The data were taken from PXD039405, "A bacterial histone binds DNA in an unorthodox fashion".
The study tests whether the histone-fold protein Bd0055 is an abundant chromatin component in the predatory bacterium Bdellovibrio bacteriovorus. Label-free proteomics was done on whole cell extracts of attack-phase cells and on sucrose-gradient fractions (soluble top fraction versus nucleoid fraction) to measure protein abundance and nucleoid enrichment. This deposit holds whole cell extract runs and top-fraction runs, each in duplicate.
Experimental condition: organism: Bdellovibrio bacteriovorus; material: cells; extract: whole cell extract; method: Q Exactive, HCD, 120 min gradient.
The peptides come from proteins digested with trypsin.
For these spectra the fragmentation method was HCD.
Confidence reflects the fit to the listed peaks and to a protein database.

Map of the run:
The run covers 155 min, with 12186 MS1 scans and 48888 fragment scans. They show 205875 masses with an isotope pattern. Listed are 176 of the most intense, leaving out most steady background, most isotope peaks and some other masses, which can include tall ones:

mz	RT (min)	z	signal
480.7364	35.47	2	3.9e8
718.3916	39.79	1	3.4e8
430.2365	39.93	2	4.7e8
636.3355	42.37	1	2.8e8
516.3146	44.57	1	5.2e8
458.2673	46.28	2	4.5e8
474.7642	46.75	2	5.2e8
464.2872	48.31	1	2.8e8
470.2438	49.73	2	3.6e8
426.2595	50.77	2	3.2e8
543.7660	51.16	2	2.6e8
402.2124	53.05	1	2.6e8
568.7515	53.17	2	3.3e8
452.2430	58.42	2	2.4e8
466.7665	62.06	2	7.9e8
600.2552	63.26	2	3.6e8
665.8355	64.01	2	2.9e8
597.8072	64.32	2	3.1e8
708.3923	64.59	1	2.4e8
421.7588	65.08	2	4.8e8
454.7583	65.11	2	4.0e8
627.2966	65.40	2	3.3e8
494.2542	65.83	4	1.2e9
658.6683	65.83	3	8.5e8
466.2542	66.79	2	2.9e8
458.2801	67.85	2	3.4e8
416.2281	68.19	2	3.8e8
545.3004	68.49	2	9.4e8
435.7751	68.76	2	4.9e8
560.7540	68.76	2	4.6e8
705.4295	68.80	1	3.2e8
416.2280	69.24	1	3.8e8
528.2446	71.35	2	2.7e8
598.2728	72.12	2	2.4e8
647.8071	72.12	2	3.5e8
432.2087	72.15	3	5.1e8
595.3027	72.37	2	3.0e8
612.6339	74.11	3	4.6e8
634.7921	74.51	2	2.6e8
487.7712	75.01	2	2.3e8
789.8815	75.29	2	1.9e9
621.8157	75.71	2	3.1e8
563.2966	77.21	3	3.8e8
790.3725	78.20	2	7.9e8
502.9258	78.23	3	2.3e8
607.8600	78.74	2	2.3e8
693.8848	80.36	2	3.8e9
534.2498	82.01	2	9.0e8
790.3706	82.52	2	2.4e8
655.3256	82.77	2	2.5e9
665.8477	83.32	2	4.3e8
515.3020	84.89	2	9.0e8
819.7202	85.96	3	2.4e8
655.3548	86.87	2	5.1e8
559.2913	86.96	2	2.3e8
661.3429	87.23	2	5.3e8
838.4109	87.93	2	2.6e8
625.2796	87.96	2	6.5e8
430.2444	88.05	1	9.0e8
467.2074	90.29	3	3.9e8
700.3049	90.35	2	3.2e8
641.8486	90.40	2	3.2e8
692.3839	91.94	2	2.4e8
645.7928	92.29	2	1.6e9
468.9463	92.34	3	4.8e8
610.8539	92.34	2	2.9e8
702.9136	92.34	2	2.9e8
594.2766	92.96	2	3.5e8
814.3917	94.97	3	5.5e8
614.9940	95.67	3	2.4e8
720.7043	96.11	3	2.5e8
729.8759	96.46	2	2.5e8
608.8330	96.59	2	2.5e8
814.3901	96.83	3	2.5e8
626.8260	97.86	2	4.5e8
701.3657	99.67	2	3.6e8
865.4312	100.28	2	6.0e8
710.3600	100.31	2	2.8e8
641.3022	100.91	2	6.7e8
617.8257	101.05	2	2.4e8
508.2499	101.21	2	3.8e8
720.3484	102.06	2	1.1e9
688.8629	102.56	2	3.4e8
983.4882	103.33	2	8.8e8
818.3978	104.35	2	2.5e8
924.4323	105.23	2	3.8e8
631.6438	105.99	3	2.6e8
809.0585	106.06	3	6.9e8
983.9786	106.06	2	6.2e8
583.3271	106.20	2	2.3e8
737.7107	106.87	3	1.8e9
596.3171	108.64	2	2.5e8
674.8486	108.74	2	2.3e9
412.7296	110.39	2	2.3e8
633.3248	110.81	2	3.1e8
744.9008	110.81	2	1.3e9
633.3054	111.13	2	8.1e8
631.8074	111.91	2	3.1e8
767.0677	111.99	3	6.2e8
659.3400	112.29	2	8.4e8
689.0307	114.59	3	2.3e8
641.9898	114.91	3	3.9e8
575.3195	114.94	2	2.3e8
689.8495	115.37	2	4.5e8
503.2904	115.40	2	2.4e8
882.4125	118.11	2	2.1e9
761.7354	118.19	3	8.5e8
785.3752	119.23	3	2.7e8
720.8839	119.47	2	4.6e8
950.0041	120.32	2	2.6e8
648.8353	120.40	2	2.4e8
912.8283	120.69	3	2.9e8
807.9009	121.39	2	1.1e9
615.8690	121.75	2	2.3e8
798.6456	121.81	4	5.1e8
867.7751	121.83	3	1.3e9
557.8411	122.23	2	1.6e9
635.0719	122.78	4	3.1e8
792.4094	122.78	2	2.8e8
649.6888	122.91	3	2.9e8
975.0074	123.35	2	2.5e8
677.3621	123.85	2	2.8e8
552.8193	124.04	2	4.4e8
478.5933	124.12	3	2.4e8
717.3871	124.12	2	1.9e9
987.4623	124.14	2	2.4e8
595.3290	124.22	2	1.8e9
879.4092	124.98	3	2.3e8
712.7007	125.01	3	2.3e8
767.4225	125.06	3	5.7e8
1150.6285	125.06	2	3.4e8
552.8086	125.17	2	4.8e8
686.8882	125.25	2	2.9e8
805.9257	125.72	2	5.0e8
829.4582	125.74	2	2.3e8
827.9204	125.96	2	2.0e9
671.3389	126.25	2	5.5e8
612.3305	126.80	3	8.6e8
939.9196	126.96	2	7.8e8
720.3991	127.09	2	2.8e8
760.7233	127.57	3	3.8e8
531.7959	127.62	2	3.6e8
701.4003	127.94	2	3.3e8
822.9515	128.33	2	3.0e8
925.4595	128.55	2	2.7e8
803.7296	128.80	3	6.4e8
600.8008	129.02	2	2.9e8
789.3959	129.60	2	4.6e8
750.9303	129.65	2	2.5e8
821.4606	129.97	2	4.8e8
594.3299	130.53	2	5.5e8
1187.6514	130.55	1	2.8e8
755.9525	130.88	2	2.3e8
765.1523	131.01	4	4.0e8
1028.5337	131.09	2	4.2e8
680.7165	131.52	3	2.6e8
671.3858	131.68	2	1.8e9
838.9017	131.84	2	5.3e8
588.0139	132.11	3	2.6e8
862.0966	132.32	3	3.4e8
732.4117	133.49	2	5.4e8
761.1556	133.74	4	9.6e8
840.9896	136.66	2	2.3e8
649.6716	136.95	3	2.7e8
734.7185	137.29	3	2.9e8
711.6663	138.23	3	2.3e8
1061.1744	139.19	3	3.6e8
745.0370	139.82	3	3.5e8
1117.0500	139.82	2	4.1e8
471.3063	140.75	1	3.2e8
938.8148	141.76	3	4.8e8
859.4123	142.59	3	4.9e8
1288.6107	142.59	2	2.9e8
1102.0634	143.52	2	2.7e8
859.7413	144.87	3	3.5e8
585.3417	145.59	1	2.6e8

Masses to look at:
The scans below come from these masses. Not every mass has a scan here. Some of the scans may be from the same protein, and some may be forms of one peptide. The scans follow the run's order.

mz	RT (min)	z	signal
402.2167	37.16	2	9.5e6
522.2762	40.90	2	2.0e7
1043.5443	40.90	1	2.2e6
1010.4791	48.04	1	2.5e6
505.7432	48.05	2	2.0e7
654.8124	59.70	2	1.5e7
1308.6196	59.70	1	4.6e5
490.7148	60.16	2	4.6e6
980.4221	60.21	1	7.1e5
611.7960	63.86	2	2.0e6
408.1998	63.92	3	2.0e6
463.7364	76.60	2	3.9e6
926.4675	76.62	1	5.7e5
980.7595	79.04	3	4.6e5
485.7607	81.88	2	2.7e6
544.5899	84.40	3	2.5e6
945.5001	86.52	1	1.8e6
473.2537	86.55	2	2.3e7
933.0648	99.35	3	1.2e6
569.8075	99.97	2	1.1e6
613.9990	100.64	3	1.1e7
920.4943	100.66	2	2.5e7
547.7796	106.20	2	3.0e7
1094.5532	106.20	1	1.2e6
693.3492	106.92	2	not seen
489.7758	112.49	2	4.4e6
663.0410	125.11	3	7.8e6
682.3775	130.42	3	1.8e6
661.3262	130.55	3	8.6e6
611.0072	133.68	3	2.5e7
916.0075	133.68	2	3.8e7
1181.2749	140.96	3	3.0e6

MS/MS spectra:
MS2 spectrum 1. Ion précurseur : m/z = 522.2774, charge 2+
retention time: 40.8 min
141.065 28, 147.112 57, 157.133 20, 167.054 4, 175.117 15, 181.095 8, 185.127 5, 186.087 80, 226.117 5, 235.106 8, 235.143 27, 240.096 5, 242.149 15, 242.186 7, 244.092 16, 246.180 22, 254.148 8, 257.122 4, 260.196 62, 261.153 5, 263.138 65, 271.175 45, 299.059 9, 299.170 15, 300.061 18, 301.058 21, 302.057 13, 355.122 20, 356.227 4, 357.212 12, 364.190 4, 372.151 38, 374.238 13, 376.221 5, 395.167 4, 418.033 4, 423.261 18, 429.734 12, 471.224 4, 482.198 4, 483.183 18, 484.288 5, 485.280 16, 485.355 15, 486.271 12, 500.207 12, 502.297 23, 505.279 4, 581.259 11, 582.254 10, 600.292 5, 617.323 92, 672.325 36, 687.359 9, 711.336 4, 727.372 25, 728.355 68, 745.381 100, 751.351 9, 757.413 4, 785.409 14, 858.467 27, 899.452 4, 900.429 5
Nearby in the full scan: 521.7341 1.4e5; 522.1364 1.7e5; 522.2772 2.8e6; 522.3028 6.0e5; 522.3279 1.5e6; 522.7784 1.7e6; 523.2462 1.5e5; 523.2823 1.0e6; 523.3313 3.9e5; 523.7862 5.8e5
Labelled peaks: y1 +K 147.112, y2 +V 246.180, y3 +Q 374.238, y4 +Q 502.297, y5 +D 617.323, y6 +Q 745.381, y7 +L 858.467, y7^2 429.734, b3 +GGA 186.087, b4 +L 299.170, y3-18 356.227, y3-17 357.212, y4-18 484.288, y5-17 600.292, y6-18 727.372, y6-17 728.355, y6-18^2 364.190, a4 271.175, AL-28 internal 157.133, AL internal 185.127, LQ internal 242.149, QD internal 244.092, QQ internal 257.122, QDQ internal 372.151, QDQQ internal 500.207
Top hit: GGALQDQQVK, very high
Protein: Flagellar hook protein FlgE (flgE, Q6MHY9)

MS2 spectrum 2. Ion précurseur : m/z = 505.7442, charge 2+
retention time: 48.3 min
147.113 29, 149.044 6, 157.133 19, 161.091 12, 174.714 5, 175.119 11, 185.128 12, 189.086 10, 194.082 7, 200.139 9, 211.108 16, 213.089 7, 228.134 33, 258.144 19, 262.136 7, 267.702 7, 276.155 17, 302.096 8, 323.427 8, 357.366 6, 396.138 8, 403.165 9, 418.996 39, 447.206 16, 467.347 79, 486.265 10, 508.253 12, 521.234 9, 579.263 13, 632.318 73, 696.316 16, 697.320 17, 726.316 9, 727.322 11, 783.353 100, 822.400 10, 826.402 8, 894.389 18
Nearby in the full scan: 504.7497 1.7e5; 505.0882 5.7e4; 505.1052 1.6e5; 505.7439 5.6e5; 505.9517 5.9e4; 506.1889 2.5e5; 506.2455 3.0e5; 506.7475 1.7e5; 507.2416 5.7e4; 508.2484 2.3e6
Labelled peaks: y1 +K 147.113, y2 +E 276.155, y5 +STD 579.263, y7 +GF 783.353, b2 +VQ 228.134, y2-18 258.144, y8-17 894.389, y8-18^2 447.206, b2-17 211.108, a2 200.139
Top hit: VQGFSTDEK, high
Protein: Flagellar hook protein FlgE (flgE, Q6MHY9)

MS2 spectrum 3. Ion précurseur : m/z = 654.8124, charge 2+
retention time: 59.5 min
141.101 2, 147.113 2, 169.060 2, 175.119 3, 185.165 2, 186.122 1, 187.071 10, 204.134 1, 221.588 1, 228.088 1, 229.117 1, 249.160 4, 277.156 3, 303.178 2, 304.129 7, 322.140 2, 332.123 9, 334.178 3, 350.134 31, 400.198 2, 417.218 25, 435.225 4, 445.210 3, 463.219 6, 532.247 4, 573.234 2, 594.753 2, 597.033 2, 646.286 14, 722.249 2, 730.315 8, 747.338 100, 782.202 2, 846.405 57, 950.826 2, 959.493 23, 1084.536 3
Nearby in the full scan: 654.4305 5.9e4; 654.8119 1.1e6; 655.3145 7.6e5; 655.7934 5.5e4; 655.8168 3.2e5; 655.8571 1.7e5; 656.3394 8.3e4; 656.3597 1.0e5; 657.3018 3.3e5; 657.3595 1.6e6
Labelled peaks: y1 +R 175.119, y2 +Q 303.178, y3 +N 417.218, y4 +D 532.247, y5 +N 646.286, y6 +T 747.338, y7 +V 846.405, y8 +L 959.493, b2 +EG 187.071, b3 +Y 350.134, b4 +L 463.219, y6-17 730.315, b2-18 169.060, b3-18 332.123, b4-18 445.210, a3 322.140, a4 435.225, YL-28 internal 249.160, YL internal 277.156, GYL internal 334.178
Top hit: EGYLVTNDNQR, very high
Protein: Flagellar hook protein FlgE (flgE, Q6MHY9)

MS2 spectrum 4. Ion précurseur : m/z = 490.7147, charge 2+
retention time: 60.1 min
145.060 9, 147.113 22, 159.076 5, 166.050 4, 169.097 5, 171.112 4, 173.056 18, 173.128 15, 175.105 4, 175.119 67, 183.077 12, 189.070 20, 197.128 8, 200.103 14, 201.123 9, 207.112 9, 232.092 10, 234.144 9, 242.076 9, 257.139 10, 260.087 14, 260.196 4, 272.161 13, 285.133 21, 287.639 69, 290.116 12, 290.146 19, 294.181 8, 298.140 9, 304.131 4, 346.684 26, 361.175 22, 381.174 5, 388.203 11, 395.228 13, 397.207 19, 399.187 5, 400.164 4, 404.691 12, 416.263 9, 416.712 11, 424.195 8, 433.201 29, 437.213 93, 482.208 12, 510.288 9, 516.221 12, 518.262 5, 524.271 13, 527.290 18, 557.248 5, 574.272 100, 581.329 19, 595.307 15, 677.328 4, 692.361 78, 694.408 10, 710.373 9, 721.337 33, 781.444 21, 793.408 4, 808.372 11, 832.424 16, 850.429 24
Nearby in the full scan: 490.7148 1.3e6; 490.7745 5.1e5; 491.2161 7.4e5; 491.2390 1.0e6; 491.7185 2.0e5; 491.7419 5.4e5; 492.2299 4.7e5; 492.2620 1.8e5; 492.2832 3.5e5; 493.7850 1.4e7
Labelled peaks: y1 +R 175.119, y2 +D 290.146, y3 +F 437.213, y4 +H 574.272, y4^2 287.639, y5 +F 721.337, y5^2 361.175, y6 +S 808.372, y6^2 404.691, y7^2 +G 433.201, b2 +DG 173.056, b3 +S 260.087, y4-17 557.248, y7-18^2 424.195, b3-18 242.076, a2 145.060, a3 232.092, FH-28 internal 257.139, FH internal 285.133, HFD internal 400.164
Top hit: DGSFHFDR, very high
Protein: Flagellar hook protein FlgE (flgE, Q6MHY9)
Probable co-eluting peptide: MGTPAETFK [z=2] - y1 147.113, b2 189.070, b3 290.116, y2 294.181, y3 395.228, y4 524.271, y5 595.307, y6 692.361, y7 793.408, y8 850.429

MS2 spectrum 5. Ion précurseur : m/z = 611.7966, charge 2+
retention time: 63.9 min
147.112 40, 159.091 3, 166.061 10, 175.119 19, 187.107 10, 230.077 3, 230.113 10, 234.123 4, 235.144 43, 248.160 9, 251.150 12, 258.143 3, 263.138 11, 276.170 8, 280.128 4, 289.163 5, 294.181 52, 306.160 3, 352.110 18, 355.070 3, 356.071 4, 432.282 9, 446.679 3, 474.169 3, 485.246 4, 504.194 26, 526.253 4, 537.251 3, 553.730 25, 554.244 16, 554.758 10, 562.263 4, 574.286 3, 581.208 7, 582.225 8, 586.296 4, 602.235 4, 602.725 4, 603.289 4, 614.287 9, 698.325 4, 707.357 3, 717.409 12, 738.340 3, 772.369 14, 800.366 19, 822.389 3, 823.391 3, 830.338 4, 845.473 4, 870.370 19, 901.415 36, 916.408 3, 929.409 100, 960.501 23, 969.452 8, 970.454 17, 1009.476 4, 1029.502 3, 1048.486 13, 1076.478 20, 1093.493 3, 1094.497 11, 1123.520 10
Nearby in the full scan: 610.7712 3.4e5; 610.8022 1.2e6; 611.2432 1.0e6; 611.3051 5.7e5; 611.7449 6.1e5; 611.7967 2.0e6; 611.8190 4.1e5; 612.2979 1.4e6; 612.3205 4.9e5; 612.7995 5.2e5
Labelled peaks: y1 +K 147.112, y2 +F 294.181, y5 +EWE 738.340, y7 +DR 1009.476, y8 +N 1123.520, y8^2 562.263, b4 485.246, b5 +E 614.287, b6 +W 800.366, b7 +E 929.409, b8 +F 1076.478, y2-18 276.170, b4-18^2 234.123, a5 586.296, a6 772.369, a7 901.415, a8 1048.486, immonium W 159.091
Top hit: VNDREWEFK, very high
Protein: Flagellar hook protein FlgE (flgE, Q6MHY9)

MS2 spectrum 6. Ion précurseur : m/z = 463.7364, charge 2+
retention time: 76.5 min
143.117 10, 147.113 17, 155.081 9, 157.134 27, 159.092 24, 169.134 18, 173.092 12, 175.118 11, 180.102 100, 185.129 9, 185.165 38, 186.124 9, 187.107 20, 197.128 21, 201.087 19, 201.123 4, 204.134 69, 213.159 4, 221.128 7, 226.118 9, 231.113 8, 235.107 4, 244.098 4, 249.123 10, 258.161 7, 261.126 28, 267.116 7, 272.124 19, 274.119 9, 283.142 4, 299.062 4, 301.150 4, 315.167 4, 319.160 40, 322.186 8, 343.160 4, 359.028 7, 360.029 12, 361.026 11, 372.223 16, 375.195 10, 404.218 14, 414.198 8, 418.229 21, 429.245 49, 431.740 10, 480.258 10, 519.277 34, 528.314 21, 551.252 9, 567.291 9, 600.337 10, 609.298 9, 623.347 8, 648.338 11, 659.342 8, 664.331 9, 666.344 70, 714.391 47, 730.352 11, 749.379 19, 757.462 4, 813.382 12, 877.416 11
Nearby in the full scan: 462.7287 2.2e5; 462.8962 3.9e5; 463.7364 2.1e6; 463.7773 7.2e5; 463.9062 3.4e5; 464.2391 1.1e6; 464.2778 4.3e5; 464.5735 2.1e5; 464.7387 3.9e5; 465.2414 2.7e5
Labelled peaks: y1 +K 147.113, y2 +G 204.134, y3 +D 319.160, y4 +V 418.229, y5 +T 519.277, y6 +F 666.344, y7 +M[Oxidation] 813.382, b2 +LM[Oxidation] 261.126, y2-18 186.124, y2-17 187.107, y3-18 301.150, y6-18 648.338, y7-64 749.379, b2-64 197.128, b6-64 659.342, parent-64^2 431.740, VDG internal 272.124
Top hit: LM[Oxidation]FTVDGK, very high
Protein: Flagellar hook protein FlgE (flgE, Q6MHY9)

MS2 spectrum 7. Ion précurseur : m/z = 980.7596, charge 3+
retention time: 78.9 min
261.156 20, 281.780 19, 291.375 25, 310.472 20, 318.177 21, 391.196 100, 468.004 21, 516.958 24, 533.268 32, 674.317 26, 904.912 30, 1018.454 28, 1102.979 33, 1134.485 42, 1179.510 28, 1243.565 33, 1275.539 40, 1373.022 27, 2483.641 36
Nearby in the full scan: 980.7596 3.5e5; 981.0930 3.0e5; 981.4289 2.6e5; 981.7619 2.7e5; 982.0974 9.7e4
Labelled peaks: y2 +NK 261.156, y3 +G 318.177, y5 +SQ 533.268, y23^2 1275.539, b3 +KFD 391.196, b6 +PAD 674.317
Top hit: KFDPADPYSTSHYSTGVEM[Oxidation]YDSQGNK, low
Protein: Flagellar hook protein FlgE (flgE, Q6MHY9), if the peptide is right

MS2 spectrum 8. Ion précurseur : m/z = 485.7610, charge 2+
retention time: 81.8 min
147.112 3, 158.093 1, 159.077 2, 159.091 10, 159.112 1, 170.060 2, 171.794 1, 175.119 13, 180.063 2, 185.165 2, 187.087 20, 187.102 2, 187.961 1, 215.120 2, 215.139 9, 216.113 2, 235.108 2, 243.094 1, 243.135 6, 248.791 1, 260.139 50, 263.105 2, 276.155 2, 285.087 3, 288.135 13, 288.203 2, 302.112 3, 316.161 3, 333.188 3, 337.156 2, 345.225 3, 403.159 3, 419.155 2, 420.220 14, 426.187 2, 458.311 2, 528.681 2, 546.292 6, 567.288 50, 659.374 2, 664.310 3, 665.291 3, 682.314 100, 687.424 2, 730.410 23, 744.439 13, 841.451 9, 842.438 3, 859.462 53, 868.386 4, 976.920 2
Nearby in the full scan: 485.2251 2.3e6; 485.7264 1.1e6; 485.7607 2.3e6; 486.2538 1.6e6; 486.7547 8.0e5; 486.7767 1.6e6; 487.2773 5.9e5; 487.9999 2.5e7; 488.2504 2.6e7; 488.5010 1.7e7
Labelled peaks: y1 +R 175.119, y2 +I 288.203, y4 +VA 458.311, y1-17 158.093, immonium W 159.091
Top hit: WYYVAIR, very low
Protein: DUF4423 domain-containing protein (Bd3720, Q6MH41), if the peptide is right
Probable co-eluting peptide: TWDFSSAR [z=2] - b2 288.135, y3 333.188, b3 403.159, y4 420.220, y5 567.288, y6 682.314

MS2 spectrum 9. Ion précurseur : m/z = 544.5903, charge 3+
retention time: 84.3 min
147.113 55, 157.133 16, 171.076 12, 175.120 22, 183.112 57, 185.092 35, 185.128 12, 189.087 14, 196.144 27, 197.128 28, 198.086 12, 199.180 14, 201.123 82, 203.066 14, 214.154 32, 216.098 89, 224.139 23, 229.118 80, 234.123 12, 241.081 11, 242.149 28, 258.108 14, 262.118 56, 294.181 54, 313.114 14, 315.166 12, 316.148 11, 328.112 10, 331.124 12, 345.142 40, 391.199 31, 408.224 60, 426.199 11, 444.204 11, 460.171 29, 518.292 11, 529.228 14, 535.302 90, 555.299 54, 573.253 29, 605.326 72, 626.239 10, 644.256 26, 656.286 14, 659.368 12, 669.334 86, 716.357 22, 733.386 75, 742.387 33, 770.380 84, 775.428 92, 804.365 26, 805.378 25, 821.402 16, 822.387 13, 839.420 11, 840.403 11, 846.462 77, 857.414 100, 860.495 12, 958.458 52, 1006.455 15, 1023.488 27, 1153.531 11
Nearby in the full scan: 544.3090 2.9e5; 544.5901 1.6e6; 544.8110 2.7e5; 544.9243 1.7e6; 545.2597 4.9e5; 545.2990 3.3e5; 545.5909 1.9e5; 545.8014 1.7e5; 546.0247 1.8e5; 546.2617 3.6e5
Labelled peaks: y1 +K 147.113, y2 +F 294.181, y3 +N 408.224, y4 +F 555.299, y5 +N 669.334, y6 +T 770.380, y7 +S 857.414, y8 +T 958.458, b2 +LD 229.118, b3 +S 316.148, b4 +Q 444.204, b5 +E 573.253, y3-17 391.199, b4-18 426.199, b6-18 656.286, a2 201.123, DSQ-18 internal 313.114, DSQ internal 331.124, SQE internal 345.142
Top hit: LDSQETTSTNFNFK, very high
Protein: Flagellar hook protein FlgE (flgE, Q6MHY9)

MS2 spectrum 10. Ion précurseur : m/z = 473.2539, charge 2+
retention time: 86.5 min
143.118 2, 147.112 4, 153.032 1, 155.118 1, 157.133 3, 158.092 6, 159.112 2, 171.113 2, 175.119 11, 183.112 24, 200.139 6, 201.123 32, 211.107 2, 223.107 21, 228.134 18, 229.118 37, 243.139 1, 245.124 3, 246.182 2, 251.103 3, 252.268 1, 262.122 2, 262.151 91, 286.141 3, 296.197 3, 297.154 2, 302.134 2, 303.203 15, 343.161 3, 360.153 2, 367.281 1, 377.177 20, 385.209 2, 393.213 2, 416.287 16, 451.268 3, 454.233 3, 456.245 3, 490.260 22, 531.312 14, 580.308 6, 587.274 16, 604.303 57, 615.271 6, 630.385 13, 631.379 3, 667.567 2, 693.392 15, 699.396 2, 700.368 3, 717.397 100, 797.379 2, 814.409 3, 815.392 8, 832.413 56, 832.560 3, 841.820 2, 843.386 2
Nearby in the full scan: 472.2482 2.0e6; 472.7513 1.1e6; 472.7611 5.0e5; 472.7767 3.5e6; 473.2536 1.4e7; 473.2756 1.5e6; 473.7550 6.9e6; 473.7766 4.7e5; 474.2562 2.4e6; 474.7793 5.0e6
Labelled peaks: y1 +R 175.119, y2 +S 262.151, y3 +D 377.177, y4 +L 490.260, y5 +N 604.303, y7 +DL 832.413, b2 +LD 229.118, b4 +LN 456.245, y1-17 158.092, y2-17 245.124, y3-17 360.153, y5-17 587.274, y6-17 700.368, y7-18 814.409, y7-17 815.392, b2-18 211.107, a2 201.123, DLN internal 343.161
Top hit: LDLNLDSR, very high
Protein: Flagellar hook protein FlgE (flgE, Q6MHY9)
Probable co-eluting peptide: GGLSVDIGVK [z=2] - y1 147.112, b3 228.134, y2 246.182, y3 303.203, y4 416.287, y5 531.312, y6 630.385

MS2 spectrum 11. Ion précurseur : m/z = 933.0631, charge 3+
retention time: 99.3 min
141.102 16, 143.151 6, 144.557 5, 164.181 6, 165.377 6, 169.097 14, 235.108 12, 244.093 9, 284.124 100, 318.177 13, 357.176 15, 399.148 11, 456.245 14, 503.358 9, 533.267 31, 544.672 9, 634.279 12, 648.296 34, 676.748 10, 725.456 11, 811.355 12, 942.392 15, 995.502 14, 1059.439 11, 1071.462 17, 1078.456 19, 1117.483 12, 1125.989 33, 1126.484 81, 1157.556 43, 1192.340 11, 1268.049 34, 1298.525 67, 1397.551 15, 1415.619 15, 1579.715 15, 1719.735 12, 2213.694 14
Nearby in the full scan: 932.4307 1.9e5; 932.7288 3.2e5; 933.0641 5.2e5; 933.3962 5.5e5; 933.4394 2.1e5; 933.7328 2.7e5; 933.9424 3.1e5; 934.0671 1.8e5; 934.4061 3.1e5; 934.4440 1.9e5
Labelled peaks: y3 +GNK 318.177, y5 +SQ 533.267, y6 +D 648.296, y7 +Y 811.355, y8 +M 942.392, y9 +E 1071.462, y13 1415.619, y20^2 1125.989, y20-17^2 1117.483, a2 235.108, DPA internal 284.124, DPAD internal 399.148, y20^2 isotope 1126.484
Top hit: FDPADPYSTSHYSTGVEMYDSQGNK picked at isotope +1, high
Protein: Flagellar hook protein FlgE (flgE, Q6MHY9)

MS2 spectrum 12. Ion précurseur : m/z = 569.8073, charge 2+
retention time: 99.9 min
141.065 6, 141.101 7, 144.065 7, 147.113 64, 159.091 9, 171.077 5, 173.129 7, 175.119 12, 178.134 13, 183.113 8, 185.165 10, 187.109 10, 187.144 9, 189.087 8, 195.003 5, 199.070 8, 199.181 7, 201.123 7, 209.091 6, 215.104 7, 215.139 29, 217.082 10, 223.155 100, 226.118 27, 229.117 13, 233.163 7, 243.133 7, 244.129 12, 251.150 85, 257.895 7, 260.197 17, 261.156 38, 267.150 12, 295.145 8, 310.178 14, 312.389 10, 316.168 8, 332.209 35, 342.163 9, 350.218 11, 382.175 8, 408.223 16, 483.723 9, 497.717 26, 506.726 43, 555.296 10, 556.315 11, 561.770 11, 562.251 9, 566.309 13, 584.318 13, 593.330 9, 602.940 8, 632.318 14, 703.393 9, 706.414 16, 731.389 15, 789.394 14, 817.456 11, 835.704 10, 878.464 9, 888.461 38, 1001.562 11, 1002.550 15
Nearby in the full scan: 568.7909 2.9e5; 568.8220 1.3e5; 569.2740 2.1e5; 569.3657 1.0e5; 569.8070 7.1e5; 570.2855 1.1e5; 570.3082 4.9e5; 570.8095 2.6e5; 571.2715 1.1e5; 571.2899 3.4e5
Labelled peaks: y1 +K 147.113, y2 +N 261.156, y3 +F 408.223, y4 +F 555.296, y6 +SF 789.394, y7 +V 888.461, b2 +HL 251.150, b3 +V 350.218, b5 +SF 584.318, b6 +F 731.389, b7 +F 878.464, y2-17 244.129, b3-18 332.209, b5-18 566.309, a2 223.155, a6 703.393, VS internal 187.109, FF-28 internal 267.150, FF internal 295.145, SFF internal 382.175
Top hit: HLVSFFFNK, very high
Protein: Flagellar hook protein FlgE (flgE, Q6MHY9)

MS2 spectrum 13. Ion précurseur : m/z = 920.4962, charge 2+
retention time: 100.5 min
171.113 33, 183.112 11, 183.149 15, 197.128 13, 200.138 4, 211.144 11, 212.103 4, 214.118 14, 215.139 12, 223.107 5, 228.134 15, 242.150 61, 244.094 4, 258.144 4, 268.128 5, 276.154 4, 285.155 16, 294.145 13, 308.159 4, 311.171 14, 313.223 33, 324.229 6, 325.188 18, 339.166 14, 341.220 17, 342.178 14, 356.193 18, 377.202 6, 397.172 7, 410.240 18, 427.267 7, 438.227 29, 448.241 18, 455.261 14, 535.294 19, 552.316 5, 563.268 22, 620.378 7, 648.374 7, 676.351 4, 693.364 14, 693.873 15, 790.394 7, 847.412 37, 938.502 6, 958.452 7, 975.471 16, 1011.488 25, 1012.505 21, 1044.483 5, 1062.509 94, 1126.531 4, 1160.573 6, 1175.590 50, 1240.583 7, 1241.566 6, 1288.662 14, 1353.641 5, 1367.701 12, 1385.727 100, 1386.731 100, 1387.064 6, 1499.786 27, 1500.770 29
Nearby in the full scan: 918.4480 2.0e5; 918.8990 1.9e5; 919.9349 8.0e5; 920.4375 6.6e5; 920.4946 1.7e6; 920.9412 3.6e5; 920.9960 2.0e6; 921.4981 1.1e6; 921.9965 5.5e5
Labelled peaks: y2 +EK 276.154, y3 +T 377.202, y4 +A 448.241, y5 +D 563.268, y6 +I 676.351, y7 +N 790.394, y8 +G 847.412, y9 +Q 975.471, y10 +S 1062.509, y11 +L 1175.590, y12 +I 1288.662, y13 +P 1385.727, y13^2 693.364, y14 +N 1499.786, b2 +IG 171.113, b3 +A 242.150, b4 +V 341.220, b5 +N 455.261, b6 +P 552.316, y2-18 258.144, y9-17 958.452, y10-18 1044.483, y13-18 1367.701, b5-17 438.227, b6-17 535.294, b7-17 648.374, a4 313.223, a5 427.267, PI-28 internal 183.149, NI-28 internal 200.138, PI internal 211.144, NP internal 212.103, VN internal 214.118, NI internal 228.134, AVN internal 285.155, VNP internal 311.171, PIL internal 324.229, NPI internal 325.188, GAVN internal 342.178, y13 isotope 1386.731
Top hit: IGAVNPILSQGNIDATEK, very high
Protein: Flagellar hook protein FlgE (flgE, Q6MHY9)

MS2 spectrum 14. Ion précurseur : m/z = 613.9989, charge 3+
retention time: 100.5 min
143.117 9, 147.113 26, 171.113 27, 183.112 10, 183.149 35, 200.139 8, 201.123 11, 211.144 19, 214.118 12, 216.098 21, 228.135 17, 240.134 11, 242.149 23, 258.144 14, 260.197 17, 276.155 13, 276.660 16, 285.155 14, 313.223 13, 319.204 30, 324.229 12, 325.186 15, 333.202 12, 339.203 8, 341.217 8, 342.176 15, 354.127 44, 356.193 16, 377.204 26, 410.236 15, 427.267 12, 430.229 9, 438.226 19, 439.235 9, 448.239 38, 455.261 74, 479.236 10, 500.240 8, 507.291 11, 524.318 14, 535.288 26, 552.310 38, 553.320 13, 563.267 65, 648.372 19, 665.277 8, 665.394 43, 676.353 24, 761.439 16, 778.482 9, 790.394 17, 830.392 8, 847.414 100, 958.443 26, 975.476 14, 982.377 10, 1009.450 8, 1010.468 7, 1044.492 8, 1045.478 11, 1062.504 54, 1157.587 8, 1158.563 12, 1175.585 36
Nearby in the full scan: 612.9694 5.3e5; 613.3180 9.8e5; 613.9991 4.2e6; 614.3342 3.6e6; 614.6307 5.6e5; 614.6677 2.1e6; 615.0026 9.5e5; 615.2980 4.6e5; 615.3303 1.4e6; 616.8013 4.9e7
Same neutral mass as scan 13, at another charge and at about the same time. The peaks in common include scan 13's y4, y5, y6, y7, y8, y9, y10 and y11.
Labelled peaks: y1 +K 147.113, y2 +E 276.155, y3 +T 377.204, y4 +A 448.239, y5 +D 563.267, y6 +I 676.353, y7 +N 790.394, y8 +G 847.414, y9 +Q 975.476, y10 +S 1062.504, y11 +L 1175.585, b2 +IG 171.113, b3 +A 242.149, b4 +V 341.217, b5 +N 455.261, b6 +P 552.310, b7 +I 665.394, b8 +L 778.482, y2-18 258.144, y4-18 430.229, y8-17 830.392, y9-17 958.443, y9-18^2 479.236, y10-18 1044.492, y10-17 1045.478, y11-18 1157.587, y11-17 1158.563, b6-17 535.288, b7-17 648.372, a2 143.117, a4 313.223, a5 427.267, a6 524.318, LS-18 internal 183.112, PI-28 internal 183.149, NI-28 internal 200.139, LS internal 201.123, PI internal 211.144, VN internal 214.118, SQ internal 216.098, NI internal 228.135, AVN internal 285.155, PIL internal 324.229, NPI internal 325.186, GAVN internal 342.176
Top hit: IGAVNPILSQGNIDATEK, very high
Protein: Flagellar hook protein FlgE (flgE, Q6MHY9)

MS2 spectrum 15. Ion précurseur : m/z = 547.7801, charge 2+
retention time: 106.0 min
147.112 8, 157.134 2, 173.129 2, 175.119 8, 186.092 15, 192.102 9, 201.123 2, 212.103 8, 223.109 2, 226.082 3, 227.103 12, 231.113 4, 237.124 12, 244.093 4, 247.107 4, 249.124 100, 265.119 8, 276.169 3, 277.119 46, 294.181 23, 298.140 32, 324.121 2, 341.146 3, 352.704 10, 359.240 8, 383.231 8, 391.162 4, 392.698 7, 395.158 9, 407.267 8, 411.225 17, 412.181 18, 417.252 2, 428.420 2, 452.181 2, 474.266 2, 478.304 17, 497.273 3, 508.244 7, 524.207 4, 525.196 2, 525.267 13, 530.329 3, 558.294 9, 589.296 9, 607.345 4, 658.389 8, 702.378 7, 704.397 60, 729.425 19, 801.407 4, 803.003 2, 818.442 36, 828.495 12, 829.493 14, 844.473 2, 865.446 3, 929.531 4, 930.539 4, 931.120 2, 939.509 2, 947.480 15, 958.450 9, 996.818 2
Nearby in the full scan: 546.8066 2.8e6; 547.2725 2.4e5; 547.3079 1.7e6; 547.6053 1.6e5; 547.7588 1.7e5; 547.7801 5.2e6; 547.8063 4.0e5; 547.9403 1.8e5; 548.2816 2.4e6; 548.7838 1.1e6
Labelled peaks: y1 +K 147.112, y2 +F 294.181, y3 +L 407.267, y4 +A 478.304, y5 +E 607.345, y6 +P 704.397, y6^2 352.704, y7 +N 818.442, y8 +E 947.480, b2 +FE 277.119, b3 +N 391.162, y2-18 276.169, y7-17 801.407, a2 249.124, NP internal 212.103, EN-18 internal 226.082, PE internal 227.103, EN internal 244.093, PEA internal 298.140, ENP internal 341.146, PEAL internal 411.225, NPEA internal 412.181, PEALF internal 558.294
Top hit: FENPEALFK, very high
Protein: Flagellar hook protein FlgE (flgE, Q6MHY9)
Probable co-eluting peptide: APISAM[Oxidation]TSYIDDALR [z=3] - y1 175.119, y3 359.240, y4 474.266, y5 589.296, y6 702.378, y7 865.446

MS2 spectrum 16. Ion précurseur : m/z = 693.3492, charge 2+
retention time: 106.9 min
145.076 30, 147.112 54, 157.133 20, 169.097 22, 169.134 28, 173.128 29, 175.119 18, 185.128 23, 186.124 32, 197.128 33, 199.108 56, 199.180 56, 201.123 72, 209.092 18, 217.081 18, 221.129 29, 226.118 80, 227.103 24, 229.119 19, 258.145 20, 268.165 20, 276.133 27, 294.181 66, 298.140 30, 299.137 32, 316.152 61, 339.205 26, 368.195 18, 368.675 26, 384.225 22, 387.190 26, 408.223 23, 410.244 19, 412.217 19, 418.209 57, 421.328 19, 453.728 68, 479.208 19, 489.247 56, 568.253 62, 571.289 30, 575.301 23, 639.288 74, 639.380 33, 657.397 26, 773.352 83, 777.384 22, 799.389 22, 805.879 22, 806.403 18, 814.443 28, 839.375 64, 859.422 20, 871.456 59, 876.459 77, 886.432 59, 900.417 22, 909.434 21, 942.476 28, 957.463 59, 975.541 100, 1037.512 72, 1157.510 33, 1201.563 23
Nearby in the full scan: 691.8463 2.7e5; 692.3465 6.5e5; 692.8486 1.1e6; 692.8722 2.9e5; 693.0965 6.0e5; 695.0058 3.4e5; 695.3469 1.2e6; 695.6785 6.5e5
Labelled peaks: y1 +K 147.112, y2 +F 294.181, y7 773.352, y8 +I 886.432, y9 +A 957.463, b2 +VT 201.123, b3 +D 316.152, b3-18 298.140, a2 173.128, ISG internal 258.145
Top hit: VTDLAISGDGYFK, very high
Protein: Flagellar hook protein FlgE (flgE, Q6MHY9)

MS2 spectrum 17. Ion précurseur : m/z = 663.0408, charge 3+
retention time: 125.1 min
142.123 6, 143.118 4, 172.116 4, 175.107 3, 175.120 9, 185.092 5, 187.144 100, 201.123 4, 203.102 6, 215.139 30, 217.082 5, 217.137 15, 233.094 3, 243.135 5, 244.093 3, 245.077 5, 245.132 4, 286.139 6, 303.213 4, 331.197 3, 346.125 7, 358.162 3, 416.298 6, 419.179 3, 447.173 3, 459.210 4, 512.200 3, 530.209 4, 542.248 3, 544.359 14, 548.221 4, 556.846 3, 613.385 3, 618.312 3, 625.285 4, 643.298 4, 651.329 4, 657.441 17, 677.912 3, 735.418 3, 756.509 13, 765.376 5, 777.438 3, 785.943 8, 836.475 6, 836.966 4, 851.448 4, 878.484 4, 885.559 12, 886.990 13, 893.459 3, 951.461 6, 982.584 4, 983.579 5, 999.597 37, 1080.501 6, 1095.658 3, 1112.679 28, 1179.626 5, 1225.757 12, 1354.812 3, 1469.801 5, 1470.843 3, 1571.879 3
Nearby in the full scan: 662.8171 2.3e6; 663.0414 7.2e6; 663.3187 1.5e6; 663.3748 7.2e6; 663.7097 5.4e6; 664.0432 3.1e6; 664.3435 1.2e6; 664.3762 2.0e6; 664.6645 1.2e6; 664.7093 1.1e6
Labelled peaks: y1 +R 175.120, y2 +K 303.213, y3 +L 416.298, y4 +Q 544.359, y5 +I 657.441, y6 +V 756.509, y7 +E 885.559, y8 +N 999.597, y9 +L 1112.679, y9^2 556.846, y10 +L 1225.757, y10^2 613.385, y11 +E 1354.812, y11^2 677.912, y12^2 +D 735.418, y13^2 +T 785.943, y14^2 +T 836.475, y15^2 +T 886.990, b2 +TI 215.139, y8-17 982.584, y9-17 1095.658, y13-17^2 777.438, y15-17^2 878.484, a2 187.144, TT-28 internal 175.107, TT-18 internal 185.092, TT internal 203.102, TD internal 217.082, EL internal 243.135, NE internal 244.093, DE internal 245.077, TDE internal 346.125, DEL internal 358.162, TTTD internal 419.179, TTDE internal 447.173, TDEL internal 459.210, y8-17 isotope 983.579
Top hit: TITTTDELLNEVIQLKR, very high
Protein: Flagellar hook protein FlgE (flgE, Q6MHY9)

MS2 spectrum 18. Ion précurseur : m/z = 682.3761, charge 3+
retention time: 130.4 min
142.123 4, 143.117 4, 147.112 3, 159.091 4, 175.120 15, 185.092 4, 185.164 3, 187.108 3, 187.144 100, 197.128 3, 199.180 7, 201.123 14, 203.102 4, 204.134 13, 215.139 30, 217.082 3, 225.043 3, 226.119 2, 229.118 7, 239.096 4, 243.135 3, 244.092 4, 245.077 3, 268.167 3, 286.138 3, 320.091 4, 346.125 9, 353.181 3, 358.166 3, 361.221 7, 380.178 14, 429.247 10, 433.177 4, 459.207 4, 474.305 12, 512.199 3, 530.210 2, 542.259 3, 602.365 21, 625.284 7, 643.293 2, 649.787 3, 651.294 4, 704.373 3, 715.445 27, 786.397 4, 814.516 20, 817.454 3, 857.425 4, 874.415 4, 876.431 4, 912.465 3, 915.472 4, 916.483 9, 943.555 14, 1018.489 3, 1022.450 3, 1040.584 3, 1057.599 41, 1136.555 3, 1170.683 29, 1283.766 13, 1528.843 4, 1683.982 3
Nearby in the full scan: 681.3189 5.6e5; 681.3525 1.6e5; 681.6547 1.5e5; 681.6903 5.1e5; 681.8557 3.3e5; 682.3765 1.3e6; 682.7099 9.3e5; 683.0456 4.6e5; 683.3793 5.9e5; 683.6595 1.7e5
Against scan 17, the neutral mass is about 58.01 Da heavier. Shared peaks include that scan's b2 and y1. Shifted by that mass: that scan's y2 to 361.221, y3 to 474.305, y4 to 602.365, y5 to 715.445, y6 to 814.516.
Labelled peaks: y1 +R 175.120, y2 +K[Carboxymethyl] 361.221, y3 +L 474.305, y4 +Q 602.365, y5 +I 715.445, y6 +V 814.516, y7 +E 943.555, y8 +N 1057.599, y9 +L 1170.683, y10 +L 1283.766, b2 +TI 215.139, b2-18 197.128, b8-18 857.425, a2 187.144, TT-18 internal 185.092, EV-28 internal 201.123, TT internal 203.102, TD internal 217.082, EV internal 229.118, EL internal 243.135, NE internal 244.092, DE internal 245.077, TDE internal 346.125, TDEL internal 459.207
Top hit: TITTTDELLNEVIQLK[Carboxymethyl]R, moderate
Protein: Flagellar hook protein FlgE (flgE, Q6MHY9), if the peptide is right

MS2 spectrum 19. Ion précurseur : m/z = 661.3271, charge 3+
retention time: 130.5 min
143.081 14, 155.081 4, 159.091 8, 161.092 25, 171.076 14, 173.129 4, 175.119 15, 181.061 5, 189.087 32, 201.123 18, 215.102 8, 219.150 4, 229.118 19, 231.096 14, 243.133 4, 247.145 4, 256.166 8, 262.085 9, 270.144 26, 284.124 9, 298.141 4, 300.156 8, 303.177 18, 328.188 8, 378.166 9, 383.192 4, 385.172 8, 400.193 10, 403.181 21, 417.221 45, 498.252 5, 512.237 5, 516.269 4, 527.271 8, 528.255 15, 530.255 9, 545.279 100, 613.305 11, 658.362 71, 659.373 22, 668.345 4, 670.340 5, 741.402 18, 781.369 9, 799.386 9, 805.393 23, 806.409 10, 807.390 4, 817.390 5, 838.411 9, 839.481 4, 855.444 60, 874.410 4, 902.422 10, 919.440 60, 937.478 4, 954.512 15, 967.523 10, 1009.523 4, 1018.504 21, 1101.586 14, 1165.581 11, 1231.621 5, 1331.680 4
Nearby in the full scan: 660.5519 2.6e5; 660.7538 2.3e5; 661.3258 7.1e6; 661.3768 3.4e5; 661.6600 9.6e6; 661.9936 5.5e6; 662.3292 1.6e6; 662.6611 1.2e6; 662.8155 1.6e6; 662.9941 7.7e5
Labelled peaks: y1 +R 175.119, y2 +Q 303.177, y3 +N 417.221, y4 +Q 545.279, y5 +I 658.362, y6 +M[Oxidation] 805.393, y7 +N 919.440, y8 +V 1018.504, y9 +F 1165.581, b2 +ST 189.087, b4 +VD 403.181, b5 +L 516.269, b8 +ATE 817.390, y3-17 400.193, y4-18 527.271, y4-17 528.255, y6-64 741.402, y7-64 855.444, y7-17 902.422, y8-64 954.512, b2-18 171.076, b3-18 270.144, b4-18 385.172, b5-18 498.252, b7-18 670.340, b8-18 799.386, a2 161.092, TV-28 internal 173.129, TV internal 201.123, VD internal 215.102, FV-28 internal 219.150, DL internal 229.118, TE internal 231.096, FV internal 247.145, NM[Oxidation] internal 262.085, DLA internal 300.156, VDL internal 328.188, TEF internal 378.166
Top hit: STVDLATEFVNM[Oxidation]IQNQR, very high
Protein: Flagellar hook protein FlgE (flgE, Q6MHY9)

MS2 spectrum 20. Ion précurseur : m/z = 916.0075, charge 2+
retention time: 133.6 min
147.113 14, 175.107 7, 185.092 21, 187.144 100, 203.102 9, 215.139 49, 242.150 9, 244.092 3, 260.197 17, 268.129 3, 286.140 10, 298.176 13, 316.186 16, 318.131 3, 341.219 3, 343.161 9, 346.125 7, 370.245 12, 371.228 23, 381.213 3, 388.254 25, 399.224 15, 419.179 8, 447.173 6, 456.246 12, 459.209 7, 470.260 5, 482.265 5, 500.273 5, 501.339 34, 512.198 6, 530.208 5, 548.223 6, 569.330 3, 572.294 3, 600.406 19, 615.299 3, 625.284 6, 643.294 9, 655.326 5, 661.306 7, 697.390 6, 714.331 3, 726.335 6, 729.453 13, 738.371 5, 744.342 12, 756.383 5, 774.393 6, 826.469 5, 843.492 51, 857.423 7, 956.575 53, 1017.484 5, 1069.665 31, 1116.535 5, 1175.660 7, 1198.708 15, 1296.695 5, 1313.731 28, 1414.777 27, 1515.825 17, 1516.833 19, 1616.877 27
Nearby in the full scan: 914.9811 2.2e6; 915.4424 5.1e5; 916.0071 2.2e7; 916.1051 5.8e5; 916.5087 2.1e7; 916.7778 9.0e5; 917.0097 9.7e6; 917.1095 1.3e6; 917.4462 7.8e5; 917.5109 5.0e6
Compared with scan 17, this peptide measures about 156.10 Da lighter. Recurring here: that scan's b2. Shifted by that mass: scan 17's y2 to 147.113 (y1 here), y3 to 260.197 (y2 here), y4 to 388.254 (y3 here), y5 to 501.339 (y4 here), y6 to 600.406 (y5 here).
Labelled peaks: y1 +K 147.113, y2 +L 260.197, y3 +Q 388.254, y4 +I 501.339, y5 +V 600.406, y6 +E 729.453, y7 +N 843.492, y8 +L 956.575, y9 +L 1069.665, y10 +E 1198.708, y11 +D 1313.731, y12 +T 1414.777, y13 +T 1515.825, y14 +T 1616.877, b2 +TI 215.139, b3 +T 316.186, y3-18 370.245, y3-17 371.228, y7-17 826.469, y11-17 1296.695, b3-18 298.176, b4-18 399.224, b5-18 500.273, b6-18 615.299, b7-18 744.342, b8-18 857.423, a2 187.144, TT-28 internal 175.107, TT-18 internal 185.092, TT internal 203.102, IQ internal 242.150, NE internal 244.092, TTD internal 318.131, LLN internal 341.219, NEV internal 343.161, TDE internal 346.125, TTTD internal 419.179, TTDE internal 447.173, LNEV internal 456.246, TDEL internal 459.209, ELLN internal 470.260, y13 isotope 1516.833
Top hit: TITTTDELLNEVIQLK, very high
Protein: Flagellar hook protein FlgE (flgE, Q6MHY9)

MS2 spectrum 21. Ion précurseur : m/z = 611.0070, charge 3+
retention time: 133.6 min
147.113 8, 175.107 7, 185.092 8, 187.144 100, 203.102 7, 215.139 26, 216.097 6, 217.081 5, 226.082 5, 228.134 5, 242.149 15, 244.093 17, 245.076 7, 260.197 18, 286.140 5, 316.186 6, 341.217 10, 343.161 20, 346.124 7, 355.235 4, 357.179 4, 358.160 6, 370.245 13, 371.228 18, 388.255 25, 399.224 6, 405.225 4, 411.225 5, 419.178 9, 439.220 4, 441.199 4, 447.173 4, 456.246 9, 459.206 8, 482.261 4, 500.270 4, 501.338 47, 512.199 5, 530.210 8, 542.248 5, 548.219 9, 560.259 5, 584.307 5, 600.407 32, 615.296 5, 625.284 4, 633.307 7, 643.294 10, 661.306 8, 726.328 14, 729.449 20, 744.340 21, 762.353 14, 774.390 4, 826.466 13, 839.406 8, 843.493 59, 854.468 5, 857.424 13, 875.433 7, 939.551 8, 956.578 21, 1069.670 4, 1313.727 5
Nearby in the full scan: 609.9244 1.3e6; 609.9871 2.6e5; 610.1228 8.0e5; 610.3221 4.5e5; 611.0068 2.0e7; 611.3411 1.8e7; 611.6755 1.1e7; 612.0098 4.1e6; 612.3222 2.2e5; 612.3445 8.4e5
Same neutral mass as scan 20, at another charge and at about the same time. Shared peaks include that scan's y2, y3, y4, y5, y6, y7, y8 and y11.
Labelled peaks: y1 +K 147.113, y2 +L 260.197, y3 +Q 388.255, y4 +I 501.338, y5 +V 600.407, y6 +E 729.449, y7 +N 843.493, y8 +L 956.578, y11 +DEL 1313.727, b2 +TI 215.139, b3 +T 316.186, b6 +TTD 633.307, b7 +E 762.353, b8 +L 875.433, y3-18 370.245, y3-17 371.228, y7-17 826.466, y8-17 939.551, b4-18 399.224, b5-18 500.270, b6-18 615.296, b7-18 744.340, b8-18 857.424, a2 187.144, TT-28 internal 175.107, TT-18 internal 185.092, TT internal 203.102, NE-28 internal 216.097, TD internal 217.081, NE-18 internal 226.082, LN internal 228.134, IQ internal 242.149, NE internal 244.093, DE internal 245.076, LLN internal 341.217, NEV internal 343.161, TDE internal 346.124, IQL internal 355.235, LNE internal 357.179, DEL internal 358.160, TTTD internal 419.178, TTDE internal 447.173, LNEV internal 456.246, TDEL internal 459.206
Top hit: TITTTDELLNEVIQLK, very high
Protein: Flagellar hook protein FlgE (flgE, Q6MHY9)

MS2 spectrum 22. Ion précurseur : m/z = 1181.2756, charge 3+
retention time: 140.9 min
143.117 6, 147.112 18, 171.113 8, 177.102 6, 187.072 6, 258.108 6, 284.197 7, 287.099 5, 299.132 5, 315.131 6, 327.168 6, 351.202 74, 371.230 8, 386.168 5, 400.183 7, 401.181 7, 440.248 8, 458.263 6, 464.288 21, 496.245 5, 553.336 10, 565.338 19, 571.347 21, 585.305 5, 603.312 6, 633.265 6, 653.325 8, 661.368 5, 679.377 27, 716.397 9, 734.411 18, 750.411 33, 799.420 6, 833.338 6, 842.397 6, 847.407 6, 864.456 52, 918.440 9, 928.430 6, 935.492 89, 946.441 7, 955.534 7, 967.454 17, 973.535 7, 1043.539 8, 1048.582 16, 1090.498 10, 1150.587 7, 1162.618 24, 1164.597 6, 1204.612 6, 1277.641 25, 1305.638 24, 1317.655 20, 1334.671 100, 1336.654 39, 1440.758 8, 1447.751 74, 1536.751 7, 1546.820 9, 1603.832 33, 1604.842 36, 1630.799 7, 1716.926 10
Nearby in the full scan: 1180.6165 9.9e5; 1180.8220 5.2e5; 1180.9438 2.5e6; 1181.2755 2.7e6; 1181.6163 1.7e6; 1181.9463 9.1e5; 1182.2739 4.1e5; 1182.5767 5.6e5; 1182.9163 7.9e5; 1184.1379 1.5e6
Labelled peaks: y1 +K 147.112, y3 +GF 351.202, y4 +I 464.288, y5 +T 565.338, y6 +N 679.377, y7 +A 750.411, y8 +N 864.456, y9 +A 935.492, y10 +I 1048.582, y11 +N 1162.618, y12 +D 1277.641, y13 +G 1334.671, y14 +I 1447.751, y15 +V 1546.820, y16 +G 1603.832, y17 +L 1716.926, b2 +GI 171.113, b3 +L 284.197, b4 +S 371.230, b5 +S 458.263, b6 +L 571.347, b7 +Y 734.411, y6-18 661.368, y13-17 1317.655, b5-18 440.248, b6-18 553.336, b7-18 716.397, b10-18 973.535, a2 143.117, GE internal 187.072, GEA internal 258.108, GDN internal 287.099, QGE internal 315.131, AQGE internal 386.168, IGDN internal 400.183, NANT internal 401.181, y16 isotope 1604.842
Top hit: GILSSLYTGVSGMTAQGEALGVIGDNIANANTIGFK picked at isotope +2, very high
Protein: Flagellar hook protein FlgE (flgE, Q6MHY9)

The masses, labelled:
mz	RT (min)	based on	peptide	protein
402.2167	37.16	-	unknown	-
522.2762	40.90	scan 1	GGALQDQQVK	flgE
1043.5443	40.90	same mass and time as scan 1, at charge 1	GGALQDQQVK	flgE
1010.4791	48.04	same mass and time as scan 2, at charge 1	VQGFSTDEK	flgE
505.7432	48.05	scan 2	VQGFSTDEK	flgE
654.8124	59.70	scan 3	EGYLVTNDNQR	flgE
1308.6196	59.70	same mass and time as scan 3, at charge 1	EGYLVTNDNQR	flgE
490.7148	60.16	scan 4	DGSFHFDR	flgE
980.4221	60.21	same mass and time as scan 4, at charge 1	DGSFHFDR	flgE
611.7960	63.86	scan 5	VNDREWEFK	flgE
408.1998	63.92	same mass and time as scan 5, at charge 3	VNDREWEFK	flgE
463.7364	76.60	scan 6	LM[Oxidation]FTVDGK	flgE
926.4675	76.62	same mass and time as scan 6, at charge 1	LM[Oxidation]FTVDGK	flgE
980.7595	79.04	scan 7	KFDPADPYSTSHYSTGVEM[Oxidation]YDSQGNK (uncertain)	flgE, if the peptide is right
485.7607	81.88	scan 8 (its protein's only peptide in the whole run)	WYYVAIR (only a guess)	DUF4423 domain-containing protein (Q6MH41), if the peptide is right (rests on one peptide)
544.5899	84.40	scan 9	LDSQETTSTNFNFK	flgE
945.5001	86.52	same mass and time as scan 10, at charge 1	LDLNLDSR	flgE
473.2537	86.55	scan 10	LDLNLDSR	flgE
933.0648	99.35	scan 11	FDPADPYSTSHYSTGVEMYDSQGNK picked at isotope +1	flgE
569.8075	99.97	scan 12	HLVSFFFNK	flgE
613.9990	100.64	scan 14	IGAVNPILSQGNIDATEK	flgE
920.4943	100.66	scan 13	IGAVNPILSQGNIDATEK	flgE
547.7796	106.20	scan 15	FENPEALFK	flgE
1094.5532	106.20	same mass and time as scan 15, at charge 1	FENPEALFK	flgE
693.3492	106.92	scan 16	VTDLAISGDGYFK	flgE
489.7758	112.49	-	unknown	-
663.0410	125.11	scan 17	TITTTDELLNEVIQLKR	flgE
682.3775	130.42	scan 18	TITTTDELLNEVIQLK[Carboxymethyl]R (uncertain)	flgE, if the peptide is right
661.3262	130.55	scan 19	STVDLATEFVNM[Oxidation]IQNQR	flgE
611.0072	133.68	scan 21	TITTTDELLNEVIQLK	flgE
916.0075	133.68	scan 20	TITTTDELLNEVIQLK	flgE
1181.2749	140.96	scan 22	GILSSLYTGVSGMTAQGEALGVIGDNIANANTIGFK picked at isotope +2	flgE

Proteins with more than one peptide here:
- Scans 1, 2, 3, 4, 5, 6, 9, 10, 11, 12, 13, 14, 15, 16, 17, 19, 20, 21 and 22: 17 peptides of Flagellar hook protein FlgE (flgE, Q6MHY9). These scans cover residues 2-37, 66-96, 108-135, 162-169, 176-218, 242-273, 343-351, 387-403 and 411-427 of its 427 residues. Scans 7 and 18 may belong here too.